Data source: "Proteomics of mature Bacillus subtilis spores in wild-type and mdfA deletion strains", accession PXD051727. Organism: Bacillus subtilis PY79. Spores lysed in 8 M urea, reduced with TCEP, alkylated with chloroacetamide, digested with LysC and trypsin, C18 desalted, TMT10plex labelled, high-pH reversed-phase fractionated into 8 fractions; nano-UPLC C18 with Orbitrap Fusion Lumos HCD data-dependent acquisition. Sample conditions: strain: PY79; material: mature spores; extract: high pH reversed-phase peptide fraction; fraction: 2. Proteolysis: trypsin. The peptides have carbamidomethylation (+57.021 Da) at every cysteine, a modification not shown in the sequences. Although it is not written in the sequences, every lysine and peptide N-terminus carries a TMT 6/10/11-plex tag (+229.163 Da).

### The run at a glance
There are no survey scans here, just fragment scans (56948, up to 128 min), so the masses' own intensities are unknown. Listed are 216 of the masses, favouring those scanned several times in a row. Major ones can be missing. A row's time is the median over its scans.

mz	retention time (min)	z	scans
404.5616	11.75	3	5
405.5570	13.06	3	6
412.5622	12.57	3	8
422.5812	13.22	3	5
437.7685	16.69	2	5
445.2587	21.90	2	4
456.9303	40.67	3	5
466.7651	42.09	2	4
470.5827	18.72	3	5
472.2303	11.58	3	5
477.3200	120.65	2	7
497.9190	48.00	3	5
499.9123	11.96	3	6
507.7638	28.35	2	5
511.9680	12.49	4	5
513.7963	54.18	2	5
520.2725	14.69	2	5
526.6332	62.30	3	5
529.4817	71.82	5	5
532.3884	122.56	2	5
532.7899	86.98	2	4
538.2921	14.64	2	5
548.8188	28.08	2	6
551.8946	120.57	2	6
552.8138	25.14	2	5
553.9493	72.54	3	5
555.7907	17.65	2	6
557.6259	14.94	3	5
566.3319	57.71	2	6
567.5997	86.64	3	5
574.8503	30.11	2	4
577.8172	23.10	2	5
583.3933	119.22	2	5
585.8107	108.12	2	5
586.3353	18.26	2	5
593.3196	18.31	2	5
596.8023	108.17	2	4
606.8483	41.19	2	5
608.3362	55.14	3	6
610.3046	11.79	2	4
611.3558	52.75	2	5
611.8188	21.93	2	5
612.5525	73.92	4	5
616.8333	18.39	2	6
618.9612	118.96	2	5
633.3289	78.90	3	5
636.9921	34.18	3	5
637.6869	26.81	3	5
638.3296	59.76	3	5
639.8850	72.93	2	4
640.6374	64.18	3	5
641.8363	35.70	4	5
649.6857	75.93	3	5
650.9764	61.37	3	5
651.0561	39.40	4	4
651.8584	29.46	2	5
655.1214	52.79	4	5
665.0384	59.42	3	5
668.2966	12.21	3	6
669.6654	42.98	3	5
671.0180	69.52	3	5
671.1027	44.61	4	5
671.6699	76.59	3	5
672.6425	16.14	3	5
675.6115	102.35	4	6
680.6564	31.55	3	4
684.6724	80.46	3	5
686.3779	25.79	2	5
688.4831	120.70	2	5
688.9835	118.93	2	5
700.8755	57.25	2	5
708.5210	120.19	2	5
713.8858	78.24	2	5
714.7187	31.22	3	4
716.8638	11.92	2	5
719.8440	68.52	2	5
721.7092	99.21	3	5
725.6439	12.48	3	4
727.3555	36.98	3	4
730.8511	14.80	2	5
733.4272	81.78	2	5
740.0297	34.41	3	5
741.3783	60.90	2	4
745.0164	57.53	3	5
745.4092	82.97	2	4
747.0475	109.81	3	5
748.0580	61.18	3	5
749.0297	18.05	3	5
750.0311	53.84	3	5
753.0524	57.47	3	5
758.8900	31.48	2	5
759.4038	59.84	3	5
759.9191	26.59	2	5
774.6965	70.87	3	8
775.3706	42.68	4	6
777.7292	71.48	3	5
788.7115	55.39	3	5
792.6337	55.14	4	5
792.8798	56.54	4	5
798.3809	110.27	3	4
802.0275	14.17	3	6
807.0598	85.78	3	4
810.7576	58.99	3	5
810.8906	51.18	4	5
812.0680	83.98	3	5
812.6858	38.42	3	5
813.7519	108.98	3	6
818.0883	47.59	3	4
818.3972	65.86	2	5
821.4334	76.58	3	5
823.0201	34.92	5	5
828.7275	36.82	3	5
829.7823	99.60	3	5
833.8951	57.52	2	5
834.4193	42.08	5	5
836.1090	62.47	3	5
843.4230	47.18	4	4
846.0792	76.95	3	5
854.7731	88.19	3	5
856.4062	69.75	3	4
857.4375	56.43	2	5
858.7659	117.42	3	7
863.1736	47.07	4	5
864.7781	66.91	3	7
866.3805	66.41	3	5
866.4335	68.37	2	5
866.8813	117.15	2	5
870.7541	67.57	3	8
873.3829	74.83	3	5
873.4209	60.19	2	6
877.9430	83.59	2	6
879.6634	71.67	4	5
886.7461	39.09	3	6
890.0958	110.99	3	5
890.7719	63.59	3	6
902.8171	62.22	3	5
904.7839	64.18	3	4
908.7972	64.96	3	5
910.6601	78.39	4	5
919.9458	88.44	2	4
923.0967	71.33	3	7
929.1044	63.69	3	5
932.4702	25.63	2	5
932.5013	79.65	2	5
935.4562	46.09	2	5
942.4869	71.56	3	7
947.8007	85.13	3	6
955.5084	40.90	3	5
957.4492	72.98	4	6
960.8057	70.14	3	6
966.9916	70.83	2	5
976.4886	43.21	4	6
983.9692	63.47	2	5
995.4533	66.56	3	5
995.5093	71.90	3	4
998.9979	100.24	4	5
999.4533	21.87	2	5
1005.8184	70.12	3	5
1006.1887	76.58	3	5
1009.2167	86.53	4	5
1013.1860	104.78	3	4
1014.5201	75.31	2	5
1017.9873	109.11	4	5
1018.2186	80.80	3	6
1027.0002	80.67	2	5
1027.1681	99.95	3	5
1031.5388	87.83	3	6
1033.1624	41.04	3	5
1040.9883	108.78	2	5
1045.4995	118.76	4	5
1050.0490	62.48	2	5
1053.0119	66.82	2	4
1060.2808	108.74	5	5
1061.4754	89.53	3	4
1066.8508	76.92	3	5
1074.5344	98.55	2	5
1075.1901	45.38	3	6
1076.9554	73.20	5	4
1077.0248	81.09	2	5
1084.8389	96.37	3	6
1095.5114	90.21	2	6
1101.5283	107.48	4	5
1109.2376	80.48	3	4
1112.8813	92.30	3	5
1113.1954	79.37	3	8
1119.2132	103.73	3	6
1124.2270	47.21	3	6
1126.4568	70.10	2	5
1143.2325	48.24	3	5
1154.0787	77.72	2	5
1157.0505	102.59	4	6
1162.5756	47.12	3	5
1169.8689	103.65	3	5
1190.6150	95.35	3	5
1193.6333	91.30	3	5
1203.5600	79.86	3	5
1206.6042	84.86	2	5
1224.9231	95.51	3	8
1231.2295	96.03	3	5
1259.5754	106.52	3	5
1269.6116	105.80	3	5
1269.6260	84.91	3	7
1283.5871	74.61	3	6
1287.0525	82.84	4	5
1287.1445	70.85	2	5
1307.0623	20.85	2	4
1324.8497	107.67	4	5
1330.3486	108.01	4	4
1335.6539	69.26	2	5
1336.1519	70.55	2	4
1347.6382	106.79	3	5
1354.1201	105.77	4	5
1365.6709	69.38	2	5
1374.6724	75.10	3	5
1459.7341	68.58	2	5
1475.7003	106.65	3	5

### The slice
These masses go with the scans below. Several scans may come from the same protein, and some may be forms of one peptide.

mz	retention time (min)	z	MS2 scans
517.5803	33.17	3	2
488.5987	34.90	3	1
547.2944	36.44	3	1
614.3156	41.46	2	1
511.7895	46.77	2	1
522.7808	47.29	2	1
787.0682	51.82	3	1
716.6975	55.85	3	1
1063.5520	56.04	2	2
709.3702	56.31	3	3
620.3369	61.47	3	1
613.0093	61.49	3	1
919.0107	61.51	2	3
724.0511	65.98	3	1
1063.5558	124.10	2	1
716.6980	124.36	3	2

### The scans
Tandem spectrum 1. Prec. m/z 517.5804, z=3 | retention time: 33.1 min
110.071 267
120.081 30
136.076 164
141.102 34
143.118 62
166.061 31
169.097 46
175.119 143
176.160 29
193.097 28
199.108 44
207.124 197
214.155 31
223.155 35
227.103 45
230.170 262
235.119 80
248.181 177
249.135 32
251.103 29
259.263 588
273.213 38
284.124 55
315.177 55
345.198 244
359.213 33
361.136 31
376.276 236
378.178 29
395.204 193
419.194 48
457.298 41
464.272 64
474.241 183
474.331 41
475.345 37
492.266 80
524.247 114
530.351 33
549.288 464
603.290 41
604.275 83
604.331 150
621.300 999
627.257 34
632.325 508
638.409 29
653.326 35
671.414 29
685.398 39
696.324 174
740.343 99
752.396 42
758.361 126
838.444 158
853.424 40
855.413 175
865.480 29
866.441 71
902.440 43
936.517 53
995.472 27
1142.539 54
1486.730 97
Peak identities:
y1: 175.119
y3: 395.204
y4: 524.247
y5: 621.300
y6: 758.361
y7: 855.413
b1: 345.198
b2: 492.266
b3: 549.288
b4: 696.324
y3-NH3: 378.178
y5-H2O: 603.290
y5-NH3: 604.275
y6-H2O: 740.343
y9-CH4SO: 995.472
y10-CH4SO: 1142.539
b4-CH4SO: 632.325
b6-CH4SO: 866.441
a2: 464.272
int(PE-CO): 199.108
int(PH-CO): 207.124
int(PE): 227.103
int(PH): 235.119
int(PEG): 284.124
Imm-H: 110.071
Imm-F: 120.081
Imm-Y: 136.076
intact tag: 230.170
First choice: N[Deamidated]FGM[Oxidation]PHPEGYR (0.99)
From: Acetyl-coenzyme A carboxylase carboxyl transferase subunit alpha (accA, O34847)

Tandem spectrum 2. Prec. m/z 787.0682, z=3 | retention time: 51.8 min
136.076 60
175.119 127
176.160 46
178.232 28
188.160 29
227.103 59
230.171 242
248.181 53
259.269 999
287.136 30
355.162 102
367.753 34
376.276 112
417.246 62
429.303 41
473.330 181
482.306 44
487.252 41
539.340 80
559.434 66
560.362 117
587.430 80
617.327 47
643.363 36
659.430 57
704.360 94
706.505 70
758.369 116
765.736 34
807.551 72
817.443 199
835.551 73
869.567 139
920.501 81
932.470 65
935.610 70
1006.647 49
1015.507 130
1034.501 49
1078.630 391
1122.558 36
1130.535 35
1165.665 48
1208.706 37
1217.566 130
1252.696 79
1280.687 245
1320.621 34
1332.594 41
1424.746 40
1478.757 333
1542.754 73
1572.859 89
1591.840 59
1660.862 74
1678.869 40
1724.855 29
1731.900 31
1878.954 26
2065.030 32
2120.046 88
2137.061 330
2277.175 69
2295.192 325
Peak identities:
y1: 175.119
y3: 417.246
y5: 617.327
y6: 704.360
y7: 817.443
y8: 932.470
b1: 587.430
b2^2: 367.753
b3: 835.551
b4^2: 482.306
b5: 1078.630
b6: 1165.665
b7: 1280.687
b9: 1542.754
y2-NH3: 287.136
y9-CH4SO: 1015.507
y10-CH4SO: 1130.535
y11-CH4SO: 1217.566
y12-CH4SO: 1332.594
b9-CH4SO: 1478.757
b10-CH4SO: 1591.840
b11-CH4SO: 1678.869
b11-H2O: 1724.855
b13-CH4SO: 1878.954
a1: 559.434
a2: 706.505
a3: 807.551
a7: 1252.696
prec-CH4SO^3: 765.736
intact tag: 230.171
First choice: KFTQDSDM[Oxidation]DLSAEIER (0.99)
From: Acetyl-coenzyme A carboxylase carboxyl transferase subunit alpha (accA, O34847)

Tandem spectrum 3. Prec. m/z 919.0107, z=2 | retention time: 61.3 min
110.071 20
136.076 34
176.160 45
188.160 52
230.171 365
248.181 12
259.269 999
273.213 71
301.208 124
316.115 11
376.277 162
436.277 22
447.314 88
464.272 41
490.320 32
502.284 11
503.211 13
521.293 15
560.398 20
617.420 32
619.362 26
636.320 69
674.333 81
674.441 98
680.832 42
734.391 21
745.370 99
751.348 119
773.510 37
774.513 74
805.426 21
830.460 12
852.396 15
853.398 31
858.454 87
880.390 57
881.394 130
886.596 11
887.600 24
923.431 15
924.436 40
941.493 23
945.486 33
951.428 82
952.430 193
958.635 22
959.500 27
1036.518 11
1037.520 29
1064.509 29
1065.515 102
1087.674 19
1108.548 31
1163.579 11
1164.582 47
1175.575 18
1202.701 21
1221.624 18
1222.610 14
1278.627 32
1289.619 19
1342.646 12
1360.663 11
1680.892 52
Peak identities:
y1: 376.277
y2: 447.314
y3: 560.398
y4: 617.420
y5: 674.441
y6: 773.510
y7: 886.596
b1: 301.208
b2: 464.272
b3: 521.293
b4: 636.320
b5: 751.348
b6: 880.390
b7: 951.428
b8: 1064.509
b9: 1163.579
a1: 273.213
a2: 436.277
a6: 852.396
a7: 923.431
a8: 1036.518
int(DEA): 316.115
Imm-Y: 136.076
intact tag: 230.171
First choice: AYGDDEAIVGGIAK (0.99)
From: Acetyl-coenzyme A carboxylase carboxyl transferase subunit alpha (accA, O34847)

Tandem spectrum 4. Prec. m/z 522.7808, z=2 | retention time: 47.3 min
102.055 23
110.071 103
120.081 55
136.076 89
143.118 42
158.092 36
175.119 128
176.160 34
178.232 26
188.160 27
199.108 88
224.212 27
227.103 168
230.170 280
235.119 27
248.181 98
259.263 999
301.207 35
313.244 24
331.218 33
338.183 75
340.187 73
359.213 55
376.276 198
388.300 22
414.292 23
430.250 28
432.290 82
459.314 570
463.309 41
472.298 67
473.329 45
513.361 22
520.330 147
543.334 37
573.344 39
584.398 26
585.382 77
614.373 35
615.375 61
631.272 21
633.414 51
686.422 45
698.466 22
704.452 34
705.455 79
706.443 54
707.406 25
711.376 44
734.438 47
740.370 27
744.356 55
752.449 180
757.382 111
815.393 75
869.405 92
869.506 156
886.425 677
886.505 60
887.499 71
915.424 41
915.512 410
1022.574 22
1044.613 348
Peak identities:
y5: 631.272
y6: 744.356
b1: 301.207
b2: 414.292
b3: 513.361
b4: 584.398
Imm-Y: 136.076
intact tag: 230.170
First choice: AIVAQYE with a sodium ion in place of a proton (+21.982 Da) (unlocalised) (0.25); else anything else (0.75)
From: Purine nucleoside phosphorylase 1 (punA, P46354), if the peptide is right

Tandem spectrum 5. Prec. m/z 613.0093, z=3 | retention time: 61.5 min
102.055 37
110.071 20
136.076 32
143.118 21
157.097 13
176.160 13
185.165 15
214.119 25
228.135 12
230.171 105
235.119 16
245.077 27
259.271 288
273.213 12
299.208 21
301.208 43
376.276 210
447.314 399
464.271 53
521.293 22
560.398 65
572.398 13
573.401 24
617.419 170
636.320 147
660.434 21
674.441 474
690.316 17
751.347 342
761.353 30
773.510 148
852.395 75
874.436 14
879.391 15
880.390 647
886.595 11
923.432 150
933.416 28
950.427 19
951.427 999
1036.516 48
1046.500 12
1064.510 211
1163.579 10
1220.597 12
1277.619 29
The same neutral mass as scan 3, at another charge and at about the same time. The peaks in common include scan 3's b9, y1, y2, y3, y4, y5, y6 and y7.
Peak identities:
y1: 376.276
y2: 447.314
y3: 560.398
y4: 617.419
y5: 674.441
y6: 773.510
y7: 886.595
b1: 301.208
b2: 464.271
b3: 521.293
b4: 636.320
b5: 751.347
b6: 880.390
b7: 951.427
b8: 1064.510
b9: 1163.579
b10: 1220.597
b11: 1277.619
b7-H2O: 933.416
b8-H2O: 1046.500
a1: 273.213
a6: 852.395
a7: 923.432
a8: 1036.516
int(VG): 157.097
int(VGG): 214.119
int(GGI): 228.135
int(DE): 245.077
Imm-E: 102.055
Imm-Y: 136.076
intact tag: 230.171
First choice: AYGDDEAIVGGIAK (0.99)
From: Acetyl-coenzyme A carboxylase carboxyl transferase subunit alpha (accA, O34847)

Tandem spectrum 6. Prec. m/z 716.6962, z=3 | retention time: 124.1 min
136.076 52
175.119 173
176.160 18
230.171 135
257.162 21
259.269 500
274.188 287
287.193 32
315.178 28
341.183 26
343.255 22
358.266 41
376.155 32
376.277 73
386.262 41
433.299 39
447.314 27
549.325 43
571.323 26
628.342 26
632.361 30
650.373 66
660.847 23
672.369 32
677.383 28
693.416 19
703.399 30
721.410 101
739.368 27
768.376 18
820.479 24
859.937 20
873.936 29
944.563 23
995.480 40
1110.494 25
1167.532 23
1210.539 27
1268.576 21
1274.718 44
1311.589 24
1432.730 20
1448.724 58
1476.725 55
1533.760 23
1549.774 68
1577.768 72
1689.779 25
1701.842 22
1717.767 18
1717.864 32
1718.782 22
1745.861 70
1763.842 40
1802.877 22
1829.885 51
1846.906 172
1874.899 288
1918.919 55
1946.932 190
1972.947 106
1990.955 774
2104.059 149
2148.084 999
Peak identities:
y1: 175.119
y2: 274.188
y5: 571.323
y6: 672.369
b1: 287.193
b2: 386.262
b3: 549.325
b4: 650.373
b5: 721.410
b6: 820.479
b12: 1476.725
b13: 1577.768
b15: 1745.861
b16: 1874.899
y2-NH3: 257.162
y11-NH3: 1210.539
y12-NH3: 1311.589
b4-H2O: 632.361
b5-H2O: 703.399
a2: 358.266
a5: 693.416
a12: 1448.724
a13: 1549.774
a15: 1717.864
a16: 1846.906
prec: 2148.084
Imm-Y: 136.076
intact tag: 230.171
First choice: GVYTAVTGPSYETPAEVR + a sodium ion in place of a proton (+21.982 Da) (site open) (0.90)
From: Purine nucleoside phosphorylase 1 (punA, P46354)

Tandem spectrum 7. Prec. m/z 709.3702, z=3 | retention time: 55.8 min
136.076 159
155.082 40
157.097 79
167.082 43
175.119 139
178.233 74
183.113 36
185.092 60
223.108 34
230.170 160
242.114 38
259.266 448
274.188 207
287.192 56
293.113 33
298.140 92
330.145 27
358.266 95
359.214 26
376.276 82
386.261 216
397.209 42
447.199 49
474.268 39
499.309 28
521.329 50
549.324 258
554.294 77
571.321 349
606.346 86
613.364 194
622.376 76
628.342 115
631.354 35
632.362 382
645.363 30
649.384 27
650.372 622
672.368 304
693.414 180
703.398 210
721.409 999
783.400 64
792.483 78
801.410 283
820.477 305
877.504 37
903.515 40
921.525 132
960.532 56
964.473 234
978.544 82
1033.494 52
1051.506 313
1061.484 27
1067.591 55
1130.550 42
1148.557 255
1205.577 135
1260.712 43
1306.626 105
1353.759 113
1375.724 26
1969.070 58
Relative to scan 6, the neutral mass is about 21.98 Da lighter. Recurring here: scan 6's b3, b4, b5, b6, y1, y2, y5 and y6.
Peak identities:
y1: 175.119
y2: 274.188
y4: 474.268
y5: 571.321
y6: 672.368
y7: 801.410
y8: 964.473
y9: 1051.506
y10: 1148.557
y11: 1205.577
y12: 1306.626
b1: 287.192
b2: 386.261
b3: 549.324
b4: 650.372
b5: 721.409
b6: 820.477
b7: 921.525
b8: 978.544
y5-NH3: 554.294
y7-H2O: 783.400
y9-H2O: 1033.494
y10-H2O: 1130.550
b4-H2O: 632.362
b5-H2O: 703.398
b7-H2O: 903.515
b8-H2O: 960.532
a2: 358.266
a3: 521.329
a4: 622.376
a5: 693.414
a6: 792.483
int(GP): 155.082
int(PS-CO): 157.097
int(PS-H2O): 167.082
int(PS): 185.092
int(GPS): 242.114
int(YE): 293.113
int(PAE): 298.140
int(PAEV): 397.209
Imm-Y: 136.076
intact tag: 230.170
First choice: GVYTAVTGPSYETPAEVR (0.99)
From: Purine nucleoside phosphorylase 1 (punA, P46354)

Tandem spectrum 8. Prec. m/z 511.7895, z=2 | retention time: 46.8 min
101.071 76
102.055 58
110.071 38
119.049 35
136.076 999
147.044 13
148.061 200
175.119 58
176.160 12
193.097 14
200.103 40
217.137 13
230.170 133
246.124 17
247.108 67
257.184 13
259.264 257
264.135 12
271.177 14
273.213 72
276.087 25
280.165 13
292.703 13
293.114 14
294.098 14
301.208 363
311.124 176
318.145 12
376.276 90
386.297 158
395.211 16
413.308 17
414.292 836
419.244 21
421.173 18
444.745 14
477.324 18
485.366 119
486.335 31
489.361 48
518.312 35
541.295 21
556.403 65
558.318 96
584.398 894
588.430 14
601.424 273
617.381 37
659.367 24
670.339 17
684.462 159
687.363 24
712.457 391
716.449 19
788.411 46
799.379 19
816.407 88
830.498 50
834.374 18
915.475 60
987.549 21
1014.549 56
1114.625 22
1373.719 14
Peak identities:
y1: 148.061
y2: 311.124
b1: 301.208
b2: 414.292
b4: 584.398
b5: 712.457
y2-H2O: 293.114
y3-H2O: 421.173
a1: 273.213
a2: 386.297
a3: 485.366
a4: 556.403
a5: 684.462
int(AQ): 200.103
Imm-Q: 101.071
Imm-E: 102.055
Imm-Y: 136.076
intact tag: 230.170
First choice: AIVAQYE (0.95)
From: Purine nucleoside phosphorylase 1 (punA, P46354)
Probable second peptide in the scan: RGDEEVVVMIR [z=3] - y1 175.119, y3 419.244, y4 518.312, b3 558.318, y5 617.381, b4 687.363, y6 716.449, b5 816.407, b6 915.475, b7 1014.549

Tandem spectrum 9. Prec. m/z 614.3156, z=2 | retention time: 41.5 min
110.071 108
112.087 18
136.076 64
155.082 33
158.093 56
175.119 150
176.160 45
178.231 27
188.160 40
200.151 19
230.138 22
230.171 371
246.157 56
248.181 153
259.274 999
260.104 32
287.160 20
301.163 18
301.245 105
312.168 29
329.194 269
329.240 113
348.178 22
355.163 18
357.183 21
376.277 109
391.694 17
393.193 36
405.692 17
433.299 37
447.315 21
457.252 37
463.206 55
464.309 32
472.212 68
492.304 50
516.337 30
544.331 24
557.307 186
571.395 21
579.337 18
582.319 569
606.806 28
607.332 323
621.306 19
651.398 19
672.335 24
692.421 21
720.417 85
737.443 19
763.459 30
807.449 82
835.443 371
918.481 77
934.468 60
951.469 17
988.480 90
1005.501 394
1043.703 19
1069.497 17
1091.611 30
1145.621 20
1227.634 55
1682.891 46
Peak identities:
y1: 175.119
y2: 246.157
y3: 393.193
y5: 621.306
b1: 329.240
b2: 492.304
b3: 607.332
b4: 720.417
b5: 835.443
y1-NH3: 158.093
y3-CH4SO: 329.194
y5-CH4SO: 557.307
y6-CH4SO: 672.335
b6-CH4SO: 918.481
a1: 301.245
a2: 464.309
a3: 579.337
a4: 692.421
a5: 807.449
prec-CH4SO^2: 582.319
prec: 1227.634
Imm-R-NH3: 112.087
Imm-Y: 136.076
intact tag: 230.171
First choice: VYDLDM[Oxidation]AR (0.99)
From: Uncharacterized protein YceH (yceH, O34833)

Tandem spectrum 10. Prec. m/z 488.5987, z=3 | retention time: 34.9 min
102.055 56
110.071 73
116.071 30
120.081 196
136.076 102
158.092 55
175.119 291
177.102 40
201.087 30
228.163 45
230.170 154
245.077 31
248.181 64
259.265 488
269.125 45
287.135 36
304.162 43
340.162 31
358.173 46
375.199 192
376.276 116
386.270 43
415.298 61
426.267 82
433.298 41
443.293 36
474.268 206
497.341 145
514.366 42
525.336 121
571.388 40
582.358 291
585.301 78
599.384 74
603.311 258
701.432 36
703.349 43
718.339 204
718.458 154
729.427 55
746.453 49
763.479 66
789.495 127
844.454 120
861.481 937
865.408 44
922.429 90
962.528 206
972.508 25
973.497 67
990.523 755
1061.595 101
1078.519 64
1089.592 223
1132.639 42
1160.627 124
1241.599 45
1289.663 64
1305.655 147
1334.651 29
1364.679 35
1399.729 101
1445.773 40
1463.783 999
Peak identities:
y1: 175.119
y2: 304.162
y3: 375.199
y4: 474.268
y5: 603.311
y6: 718.339
y7: 865.408
y8: 922.429
y10: 1078.519
b1: 386.270
b2: 443.293
b4: 599.384
b5: 746.453
b6: 861.481
b7: 990.523
b8: 1089.592
b9: 1160.627
b10: 1289.663
y1-NH3: 158.092
y2-NH3: 287.135
y3-NH3: 358.173
y5-H2O: 585.301
b2-NH3: 426.267
b3-NH3: 525.336
b4-NH3: 582.358
b5-NH3: 729.427
b6-NH3: 844.454
b7-H2O: 972.508
b7-NH3: 973.497
a2: 415.298
a3: 514.366
a4: 571.388
a5: 718.458
a7: 962.528
a8: 1061.595
a9: 1132.639
prec: 1463.783
int(AE): 201.087
int(DE): 245.077
Imm-E: 102.055
Imm-F: 120.081
intact tag: 230.170
First choice: RGVGFDEVAER (0.99)
From: Uncharacterized HTH-type transcriptional regulator YugG (yugG, O05236)

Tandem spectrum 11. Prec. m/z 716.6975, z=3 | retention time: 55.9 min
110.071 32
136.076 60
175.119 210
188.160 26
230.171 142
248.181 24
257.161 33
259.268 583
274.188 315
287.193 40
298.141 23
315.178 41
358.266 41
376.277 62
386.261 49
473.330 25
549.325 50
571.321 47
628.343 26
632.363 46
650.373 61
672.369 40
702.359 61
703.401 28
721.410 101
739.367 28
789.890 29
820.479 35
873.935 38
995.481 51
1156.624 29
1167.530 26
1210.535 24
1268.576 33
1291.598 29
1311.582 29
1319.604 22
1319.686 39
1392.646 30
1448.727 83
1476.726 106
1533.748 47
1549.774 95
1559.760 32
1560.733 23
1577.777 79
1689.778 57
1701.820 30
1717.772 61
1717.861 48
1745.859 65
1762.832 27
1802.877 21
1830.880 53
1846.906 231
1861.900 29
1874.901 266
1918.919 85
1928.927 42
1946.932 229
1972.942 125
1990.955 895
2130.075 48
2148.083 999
Same precursor as scan 6, but 68 min earlier. Shared peaks include scan 6's b12, b13, b15, b16, y1, y2, y5 and y6.
Peak identities:
y1: 175.119
y2: 274.188
y5: 571.321
y6: 672.369
y16: 1762.832
y17: 1861.900
b1: 287.193
b2: 386.261
b3: 549.325
b4: 650.373
b5: 721.410
b6: 820.479
b12: 1476.726
b13: 1577.777
b15: 1745.859
b16: 1874.901
y2-NH3: 257.161
y11-NH3: 1210.535
y12-NH3: 1311.582
b4-H2O: 632.363
b5-H2O: 703.401
b13-H2O: 1559.760
a2: 358.266
a12: 1448.727
a13: 1549.774
a15: 1717.861
a16: 1846.906
prec: 2148.083
int(PAE): 298.141
Imm-Y: 136.076
intact tag: 230.171
First choice: GVYTAVTGPSYETPAEVR plus a sodium ion in place of a proton (+21.982 Da), site not determined (0.90)
From: Purine nucleoside phosphorylase 1 (punA, P46354)

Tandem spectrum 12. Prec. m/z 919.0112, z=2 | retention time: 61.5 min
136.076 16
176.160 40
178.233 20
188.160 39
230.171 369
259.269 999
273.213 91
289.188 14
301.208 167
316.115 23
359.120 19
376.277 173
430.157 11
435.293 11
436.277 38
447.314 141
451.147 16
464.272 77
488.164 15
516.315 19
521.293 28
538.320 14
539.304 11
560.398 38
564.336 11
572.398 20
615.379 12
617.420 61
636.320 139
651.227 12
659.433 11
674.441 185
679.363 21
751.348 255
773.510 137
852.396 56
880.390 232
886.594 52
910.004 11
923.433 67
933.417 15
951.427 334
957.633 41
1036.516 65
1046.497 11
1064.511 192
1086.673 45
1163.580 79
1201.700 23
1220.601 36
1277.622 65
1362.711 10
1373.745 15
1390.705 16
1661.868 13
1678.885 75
The same precursor as scan 3 and at about the same time. The peaks in common include that scan's b9, y1, y2, y3, y4, y5, y6 and y7.
Peak identities:
y1: 376.277
y2: 447.314
y3: 560.398
y4: 617.420
y5: 674.441
y6: 773.510
y7: 886.594
y8: 957.633
y9: 1086.673
y10: 1201.700
y12: 1373.745
b1: 301.208
b2: 464.272
b3: 521.293
b4: 636.320
b5: 751.348
b6: 880.390
b7: 951.427
b8: 1064.511
b9: 1163.580
b10: 1220.601
b11: 1277.622
b12: 1390.705
b7-H2O: 933.417
b8-H2O: 1046.497
a1: 273.213
a2: 436.277
a6: 852.396
a7: 923.433
a8: 1036.516
a12: 1362.711
prec-H2O^2: 910.004
int(DEA): 316.115
int(YGDD): 451.147
Imm-Y: 136.076
intact tag: 230.171
First choice: AYGDDEAIVGGIAK (0.99)
From: Acetyl-coenzyme A carboxylase carboxyl transferase subunit alpha (accA, O34847)

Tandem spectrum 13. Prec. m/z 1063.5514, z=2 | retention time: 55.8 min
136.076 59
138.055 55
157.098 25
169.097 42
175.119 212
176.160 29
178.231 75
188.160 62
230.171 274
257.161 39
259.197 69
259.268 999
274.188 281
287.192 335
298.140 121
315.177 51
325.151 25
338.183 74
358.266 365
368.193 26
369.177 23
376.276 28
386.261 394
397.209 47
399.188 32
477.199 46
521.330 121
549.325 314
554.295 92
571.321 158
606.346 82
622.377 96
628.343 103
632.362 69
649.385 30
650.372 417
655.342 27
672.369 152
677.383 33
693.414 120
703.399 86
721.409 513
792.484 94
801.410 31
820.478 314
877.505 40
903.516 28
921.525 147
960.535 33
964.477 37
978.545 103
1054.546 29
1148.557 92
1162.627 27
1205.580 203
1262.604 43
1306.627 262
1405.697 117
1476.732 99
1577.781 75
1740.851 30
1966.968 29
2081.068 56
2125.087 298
Same neutral mass as scan 7, in a different charge state and at about the same time. Recurring here: scan 7's y2, y5, y6, y7, y8, y10, y11 and y12.
Peak identities:
y1: 175.119
y2: 274.188
y5: 571.321
y6: 672.369
y7: 801.410
y8: 964.477
y10: 1148.557
y11: 1205.580
y12: 1306.627
y13: 1405.697
y14: 1476.732
y15: 1577.781
y16: 1740.851
b1: 287.192
b2: 386.261
b3: 549.325
b4: 650.372
b5: 721.409
b6: 820.478
b7: 921.525
b8: 978.545
b10: 1162.627
y2-NH3: 257.161
y5-NH3: 554.295
y6-NH3: 655.342
b4-H2O: 632.362
b5-H2O: 703.399
b7-H2O: 903.516
b8-H2O: 960.535
a1: 259.197
a2: 358.266
a3: 521.330
a4: 622.377
a5: 693.414
a6: 792.484
prec-H2O^2: 1054.546
int(PA): 169.097
int(PAE): 298.140
int(PAEV): 397.209
int(ETPA): 399.188
int(PSYE): 477.199
Imm-Y: 136.076
intact tag: 230.171
First choice: GVYTAVTGPSYETPAEVR (0.99)
From: Purine nucleoside phosphorylase 1 (punA, P46354)

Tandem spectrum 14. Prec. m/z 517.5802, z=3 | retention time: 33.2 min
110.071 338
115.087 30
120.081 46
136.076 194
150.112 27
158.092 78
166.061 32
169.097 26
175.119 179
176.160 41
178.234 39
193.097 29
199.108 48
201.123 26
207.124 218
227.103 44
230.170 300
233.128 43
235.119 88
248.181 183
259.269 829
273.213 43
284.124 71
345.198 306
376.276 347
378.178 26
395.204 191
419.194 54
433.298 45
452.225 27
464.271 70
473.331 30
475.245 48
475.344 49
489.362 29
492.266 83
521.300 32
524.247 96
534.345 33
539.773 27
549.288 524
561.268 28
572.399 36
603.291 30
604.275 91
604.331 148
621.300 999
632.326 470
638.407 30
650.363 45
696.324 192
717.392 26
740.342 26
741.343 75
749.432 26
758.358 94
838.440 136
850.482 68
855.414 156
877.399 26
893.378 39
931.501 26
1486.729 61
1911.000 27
Same precursor as scan 1 and at about the same time. Recurring here: that scan's b3, b4, y1, y3, y4, y5, y6 and y7.
Peak identities:
y1: 175.119
y3: 395.204
y4: 524.247
y5: 621.300
y6: 758.358
y7: 855.414
b1: 345.198
b2: 492.266
b3: 549.288
b4: 696.324
y1-NH3: 158.092
y3-NH3: 378.178
y5-H2O: 603.291
y5-NH3: 604.275
y6-H2O: 740.342
b2-NH3: 475.245
b4-CH4SO: 632.326
a2: 464.271
int(PE-CO): 199.108
int(PH-CO): 207.124
int(PE): 227.103
int(PH): 235.119
int(PEG): 284.124
Imm-H: 110.071
Imm-F: 120.081
Imm-Y: 136.076
intact tag: 230.170
First choice: N[Deamidated]FGM[Oxidation]PHPEGYR (0.99)
From: Acetyl-coenzyme A carboxylase carboxyl transferase subunit alpha (accA, O34847)

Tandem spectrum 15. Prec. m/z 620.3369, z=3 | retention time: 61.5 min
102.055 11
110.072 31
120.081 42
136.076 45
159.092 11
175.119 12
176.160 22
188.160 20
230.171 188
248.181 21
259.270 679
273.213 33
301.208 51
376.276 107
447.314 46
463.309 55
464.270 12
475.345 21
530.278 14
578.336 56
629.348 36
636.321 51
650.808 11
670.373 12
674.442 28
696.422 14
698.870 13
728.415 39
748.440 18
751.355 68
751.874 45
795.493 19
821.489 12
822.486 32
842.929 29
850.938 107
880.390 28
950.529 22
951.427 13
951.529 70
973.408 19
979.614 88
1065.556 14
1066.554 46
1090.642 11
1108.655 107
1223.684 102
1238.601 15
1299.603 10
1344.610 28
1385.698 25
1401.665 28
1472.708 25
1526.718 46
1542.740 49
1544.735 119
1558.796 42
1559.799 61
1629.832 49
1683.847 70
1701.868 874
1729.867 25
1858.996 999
Peak identities: no ion series assigned
First choice: no confident match

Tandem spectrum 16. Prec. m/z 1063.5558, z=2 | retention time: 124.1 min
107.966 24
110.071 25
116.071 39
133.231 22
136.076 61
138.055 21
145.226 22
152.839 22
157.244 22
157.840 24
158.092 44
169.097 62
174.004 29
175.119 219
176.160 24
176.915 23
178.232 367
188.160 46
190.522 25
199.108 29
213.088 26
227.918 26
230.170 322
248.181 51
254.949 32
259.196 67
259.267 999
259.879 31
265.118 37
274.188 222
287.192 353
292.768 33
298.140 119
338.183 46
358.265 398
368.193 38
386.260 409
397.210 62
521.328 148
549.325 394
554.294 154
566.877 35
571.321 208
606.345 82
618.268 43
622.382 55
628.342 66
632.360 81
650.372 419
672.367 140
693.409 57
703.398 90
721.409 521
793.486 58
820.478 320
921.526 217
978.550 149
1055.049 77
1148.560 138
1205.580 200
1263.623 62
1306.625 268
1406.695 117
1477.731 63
Same neutral mass as scan 7, in a different charge state, but 68 min later. Recurring here: that scan's b8, y1, y2, y5, y6, y10, y11 and y12.
Peak identities:
y1: 175.119
y2: 274.188
y5: 571.321
y6: 672.367
y10: 1148.560
y11: 1205.580
y12: 1306.625
b1: 287.192
b2: 386.260
b3: 549.325
b4: 650.372
b5: 721.409
b6: 820.478
b7: 921.526
b8: 978.550
y1-NH3: 158.092
y5-NH3: 554.294
b4-H2O: 632.360
b5-H2O: 703.398
a1: 259.196
a2: 358.265
a3: 521.328
a4: 622.382
prec-NH3^2: 1055.049
int(PA): 169.097
int(TP): 199.108
int(YT): 265.118
int(PAE): 298.140
int(PAEV): 397.210
Imm-Y: 136.076
intact tag: 230.170
First choice: GVYTAVTGPSYETPAEVR (0.99)
From: Purine nucleoside phosphorylase 1 (punA, P46354)

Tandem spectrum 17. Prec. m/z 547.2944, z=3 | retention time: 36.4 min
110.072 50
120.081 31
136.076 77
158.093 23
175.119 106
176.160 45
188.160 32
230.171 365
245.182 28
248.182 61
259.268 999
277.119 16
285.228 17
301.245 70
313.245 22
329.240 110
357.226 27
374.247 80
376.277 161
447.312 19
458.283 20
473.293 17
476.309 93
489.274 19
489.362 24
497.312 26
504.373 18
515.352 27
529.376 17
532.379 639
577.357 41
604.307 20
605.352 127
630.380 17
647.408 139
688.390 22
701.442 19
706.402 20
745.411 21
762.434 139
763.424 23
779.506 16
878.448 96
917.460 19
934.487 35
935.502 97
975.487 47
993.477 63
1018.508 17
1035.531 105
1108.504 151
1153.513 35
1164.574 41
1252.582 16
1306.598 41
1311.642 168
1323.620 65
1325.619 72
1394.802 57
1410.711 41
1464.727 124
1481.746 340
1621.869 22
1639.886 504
Peak identities:
y1: 175.119
y2: 532.379
y3: 647.408
y4: 762.434
y6: 934.487
y7: 1035.531
y8: 1164.574
y9: 1311.642
b1: 329.240
b2: 476.309
b3: 605.352
b4: 706.402
b5: 763.424
b6: 878.448
b7: 993.477
b8: 1108.504
y1-NH3: 158.093
y2-NH3: 515.352
y3-NH3: 630.380
y6-NH3: 917.460
y7-NH3: 1018.508
b4-H2O: 688.390
b5-H2O: 745.411
a1: 301.245
a3: 577.357
prec: 1639.886
Imm-F: 120.081
intact tag: 230.171
First choice: VFETGDDDKR (0.99)
From: Uncharacterized HTH-type transcriptional regulator YugG (yugG, O05236)

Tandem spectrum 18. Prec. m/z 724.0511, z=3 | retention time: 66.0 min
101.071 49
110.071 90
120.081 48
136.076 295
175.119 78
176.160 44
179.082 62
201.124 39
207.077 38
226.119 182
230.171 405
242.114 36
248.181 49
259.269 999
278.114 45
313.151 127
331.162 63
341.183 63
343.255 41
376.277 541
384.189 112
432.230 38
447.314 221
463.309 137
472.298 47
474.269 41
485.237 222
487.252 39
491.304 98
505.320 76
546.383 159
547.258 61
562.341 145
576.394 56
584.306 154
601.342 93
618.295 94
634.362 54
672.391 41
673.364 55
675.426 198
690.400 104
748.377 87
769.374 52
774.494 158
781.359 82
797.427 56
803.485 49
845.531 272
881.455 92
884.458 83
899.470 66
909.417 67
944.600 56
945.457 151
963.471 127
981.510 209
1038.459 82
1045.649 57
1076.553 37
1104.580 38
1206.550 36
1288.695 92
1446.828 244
Peak identities:
y1: 376.277
y2: 505.320
y3: 634.362
y4: 797.427
y5: 884.458
y6: 981.510
b1: 343.255
b2: 472.298
b3: 601.342
b4: 748.377
b6: 963.471
b7: 1076.553
b6-CH4SO: 899.470
b6-H2O: 945.457
Imm-Q: 101.071
Imm-Y: 136.076
intact tag: 230.171
First choice: LEEM[Oxidation]QSILPSYEEK (0.99)
From: Uncharacterized protein YceH (yceH, O34833)

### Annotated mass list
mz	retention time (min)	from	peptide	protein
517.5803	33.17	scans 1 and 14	N[Deamidated]FGM[Oxidation]PHPEGYR	accA
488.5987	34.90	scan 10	RGVGFDEVAER	yugG
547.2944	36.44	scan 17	VFETGDDDKR	yugG
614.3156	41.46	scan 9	VYDLDM[Oxidation]AR	yceH
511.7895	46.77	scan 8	AIVAQYE	punA
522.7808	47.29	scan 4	AIVAQYE, carrying a sodium ion in place of a proton (+21.982 Da) at an undetermined site (only a guess)	punA, if the peptide is right
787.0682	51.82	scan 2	KFTQDSDM[Oxidation]DLSAEIER	accA
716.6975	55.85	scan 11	GVYTAVTGPSYETPAEVR and a sodium ion in place of a proton (+21.982 Da), position not fixed by the fragments	punA
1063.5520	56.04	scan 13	GVYTAVTGPSYETPAEVR	punA
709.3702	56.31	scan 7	GVYTAVTGPSYETPAEVR	punA
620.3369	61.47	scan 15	not assigned	-
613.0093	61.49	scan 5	AYGDDEAIVGGIAK	accA
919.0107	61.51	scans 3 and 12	AYGDDEAIVGGIAK	accA
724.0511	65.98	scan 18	LEEM[Oxidation]QSILPSYEEK	yceH
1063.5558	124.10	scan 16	GVYTAVTGPSYETPAEVR	punA
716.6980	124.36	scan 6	GVYTAVTGPSYETPAEVR with a sodium ion in place of a proton (+21.982 Da); the site is not settled	punA

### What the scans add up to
- Scans 1, 2, 3, 5, 12 and 14: 3 peptides of Acetyl-coenzyme A carboxylase carboxyl transferase subunit alpha (accA, O34847). These scans cover residues 23-38, 90-103 and 127-137 of its 325 residues.
- Scans 6, 7, 8, 11, 13 and 16: 2 peptides of Purine nucleoside phosphorylase 1 (punA, P46354). These scans cover residues 180-197 and 265-271 of its 271 residues. Scan 4 may belong here too.
- Scans 9 and 18: 2 peptides of Uncharacterized protein YceH (yceH, O34833). These scans cover residues 177-190 and 216-223 of its 363 residues.
- Scans 10 and 17: 2 peptides of Uncharacterized HTH-type transcriptional regulator YugG (yugG, O05236). These scans cover residues 79-89 and 152-161 of its 166 residues.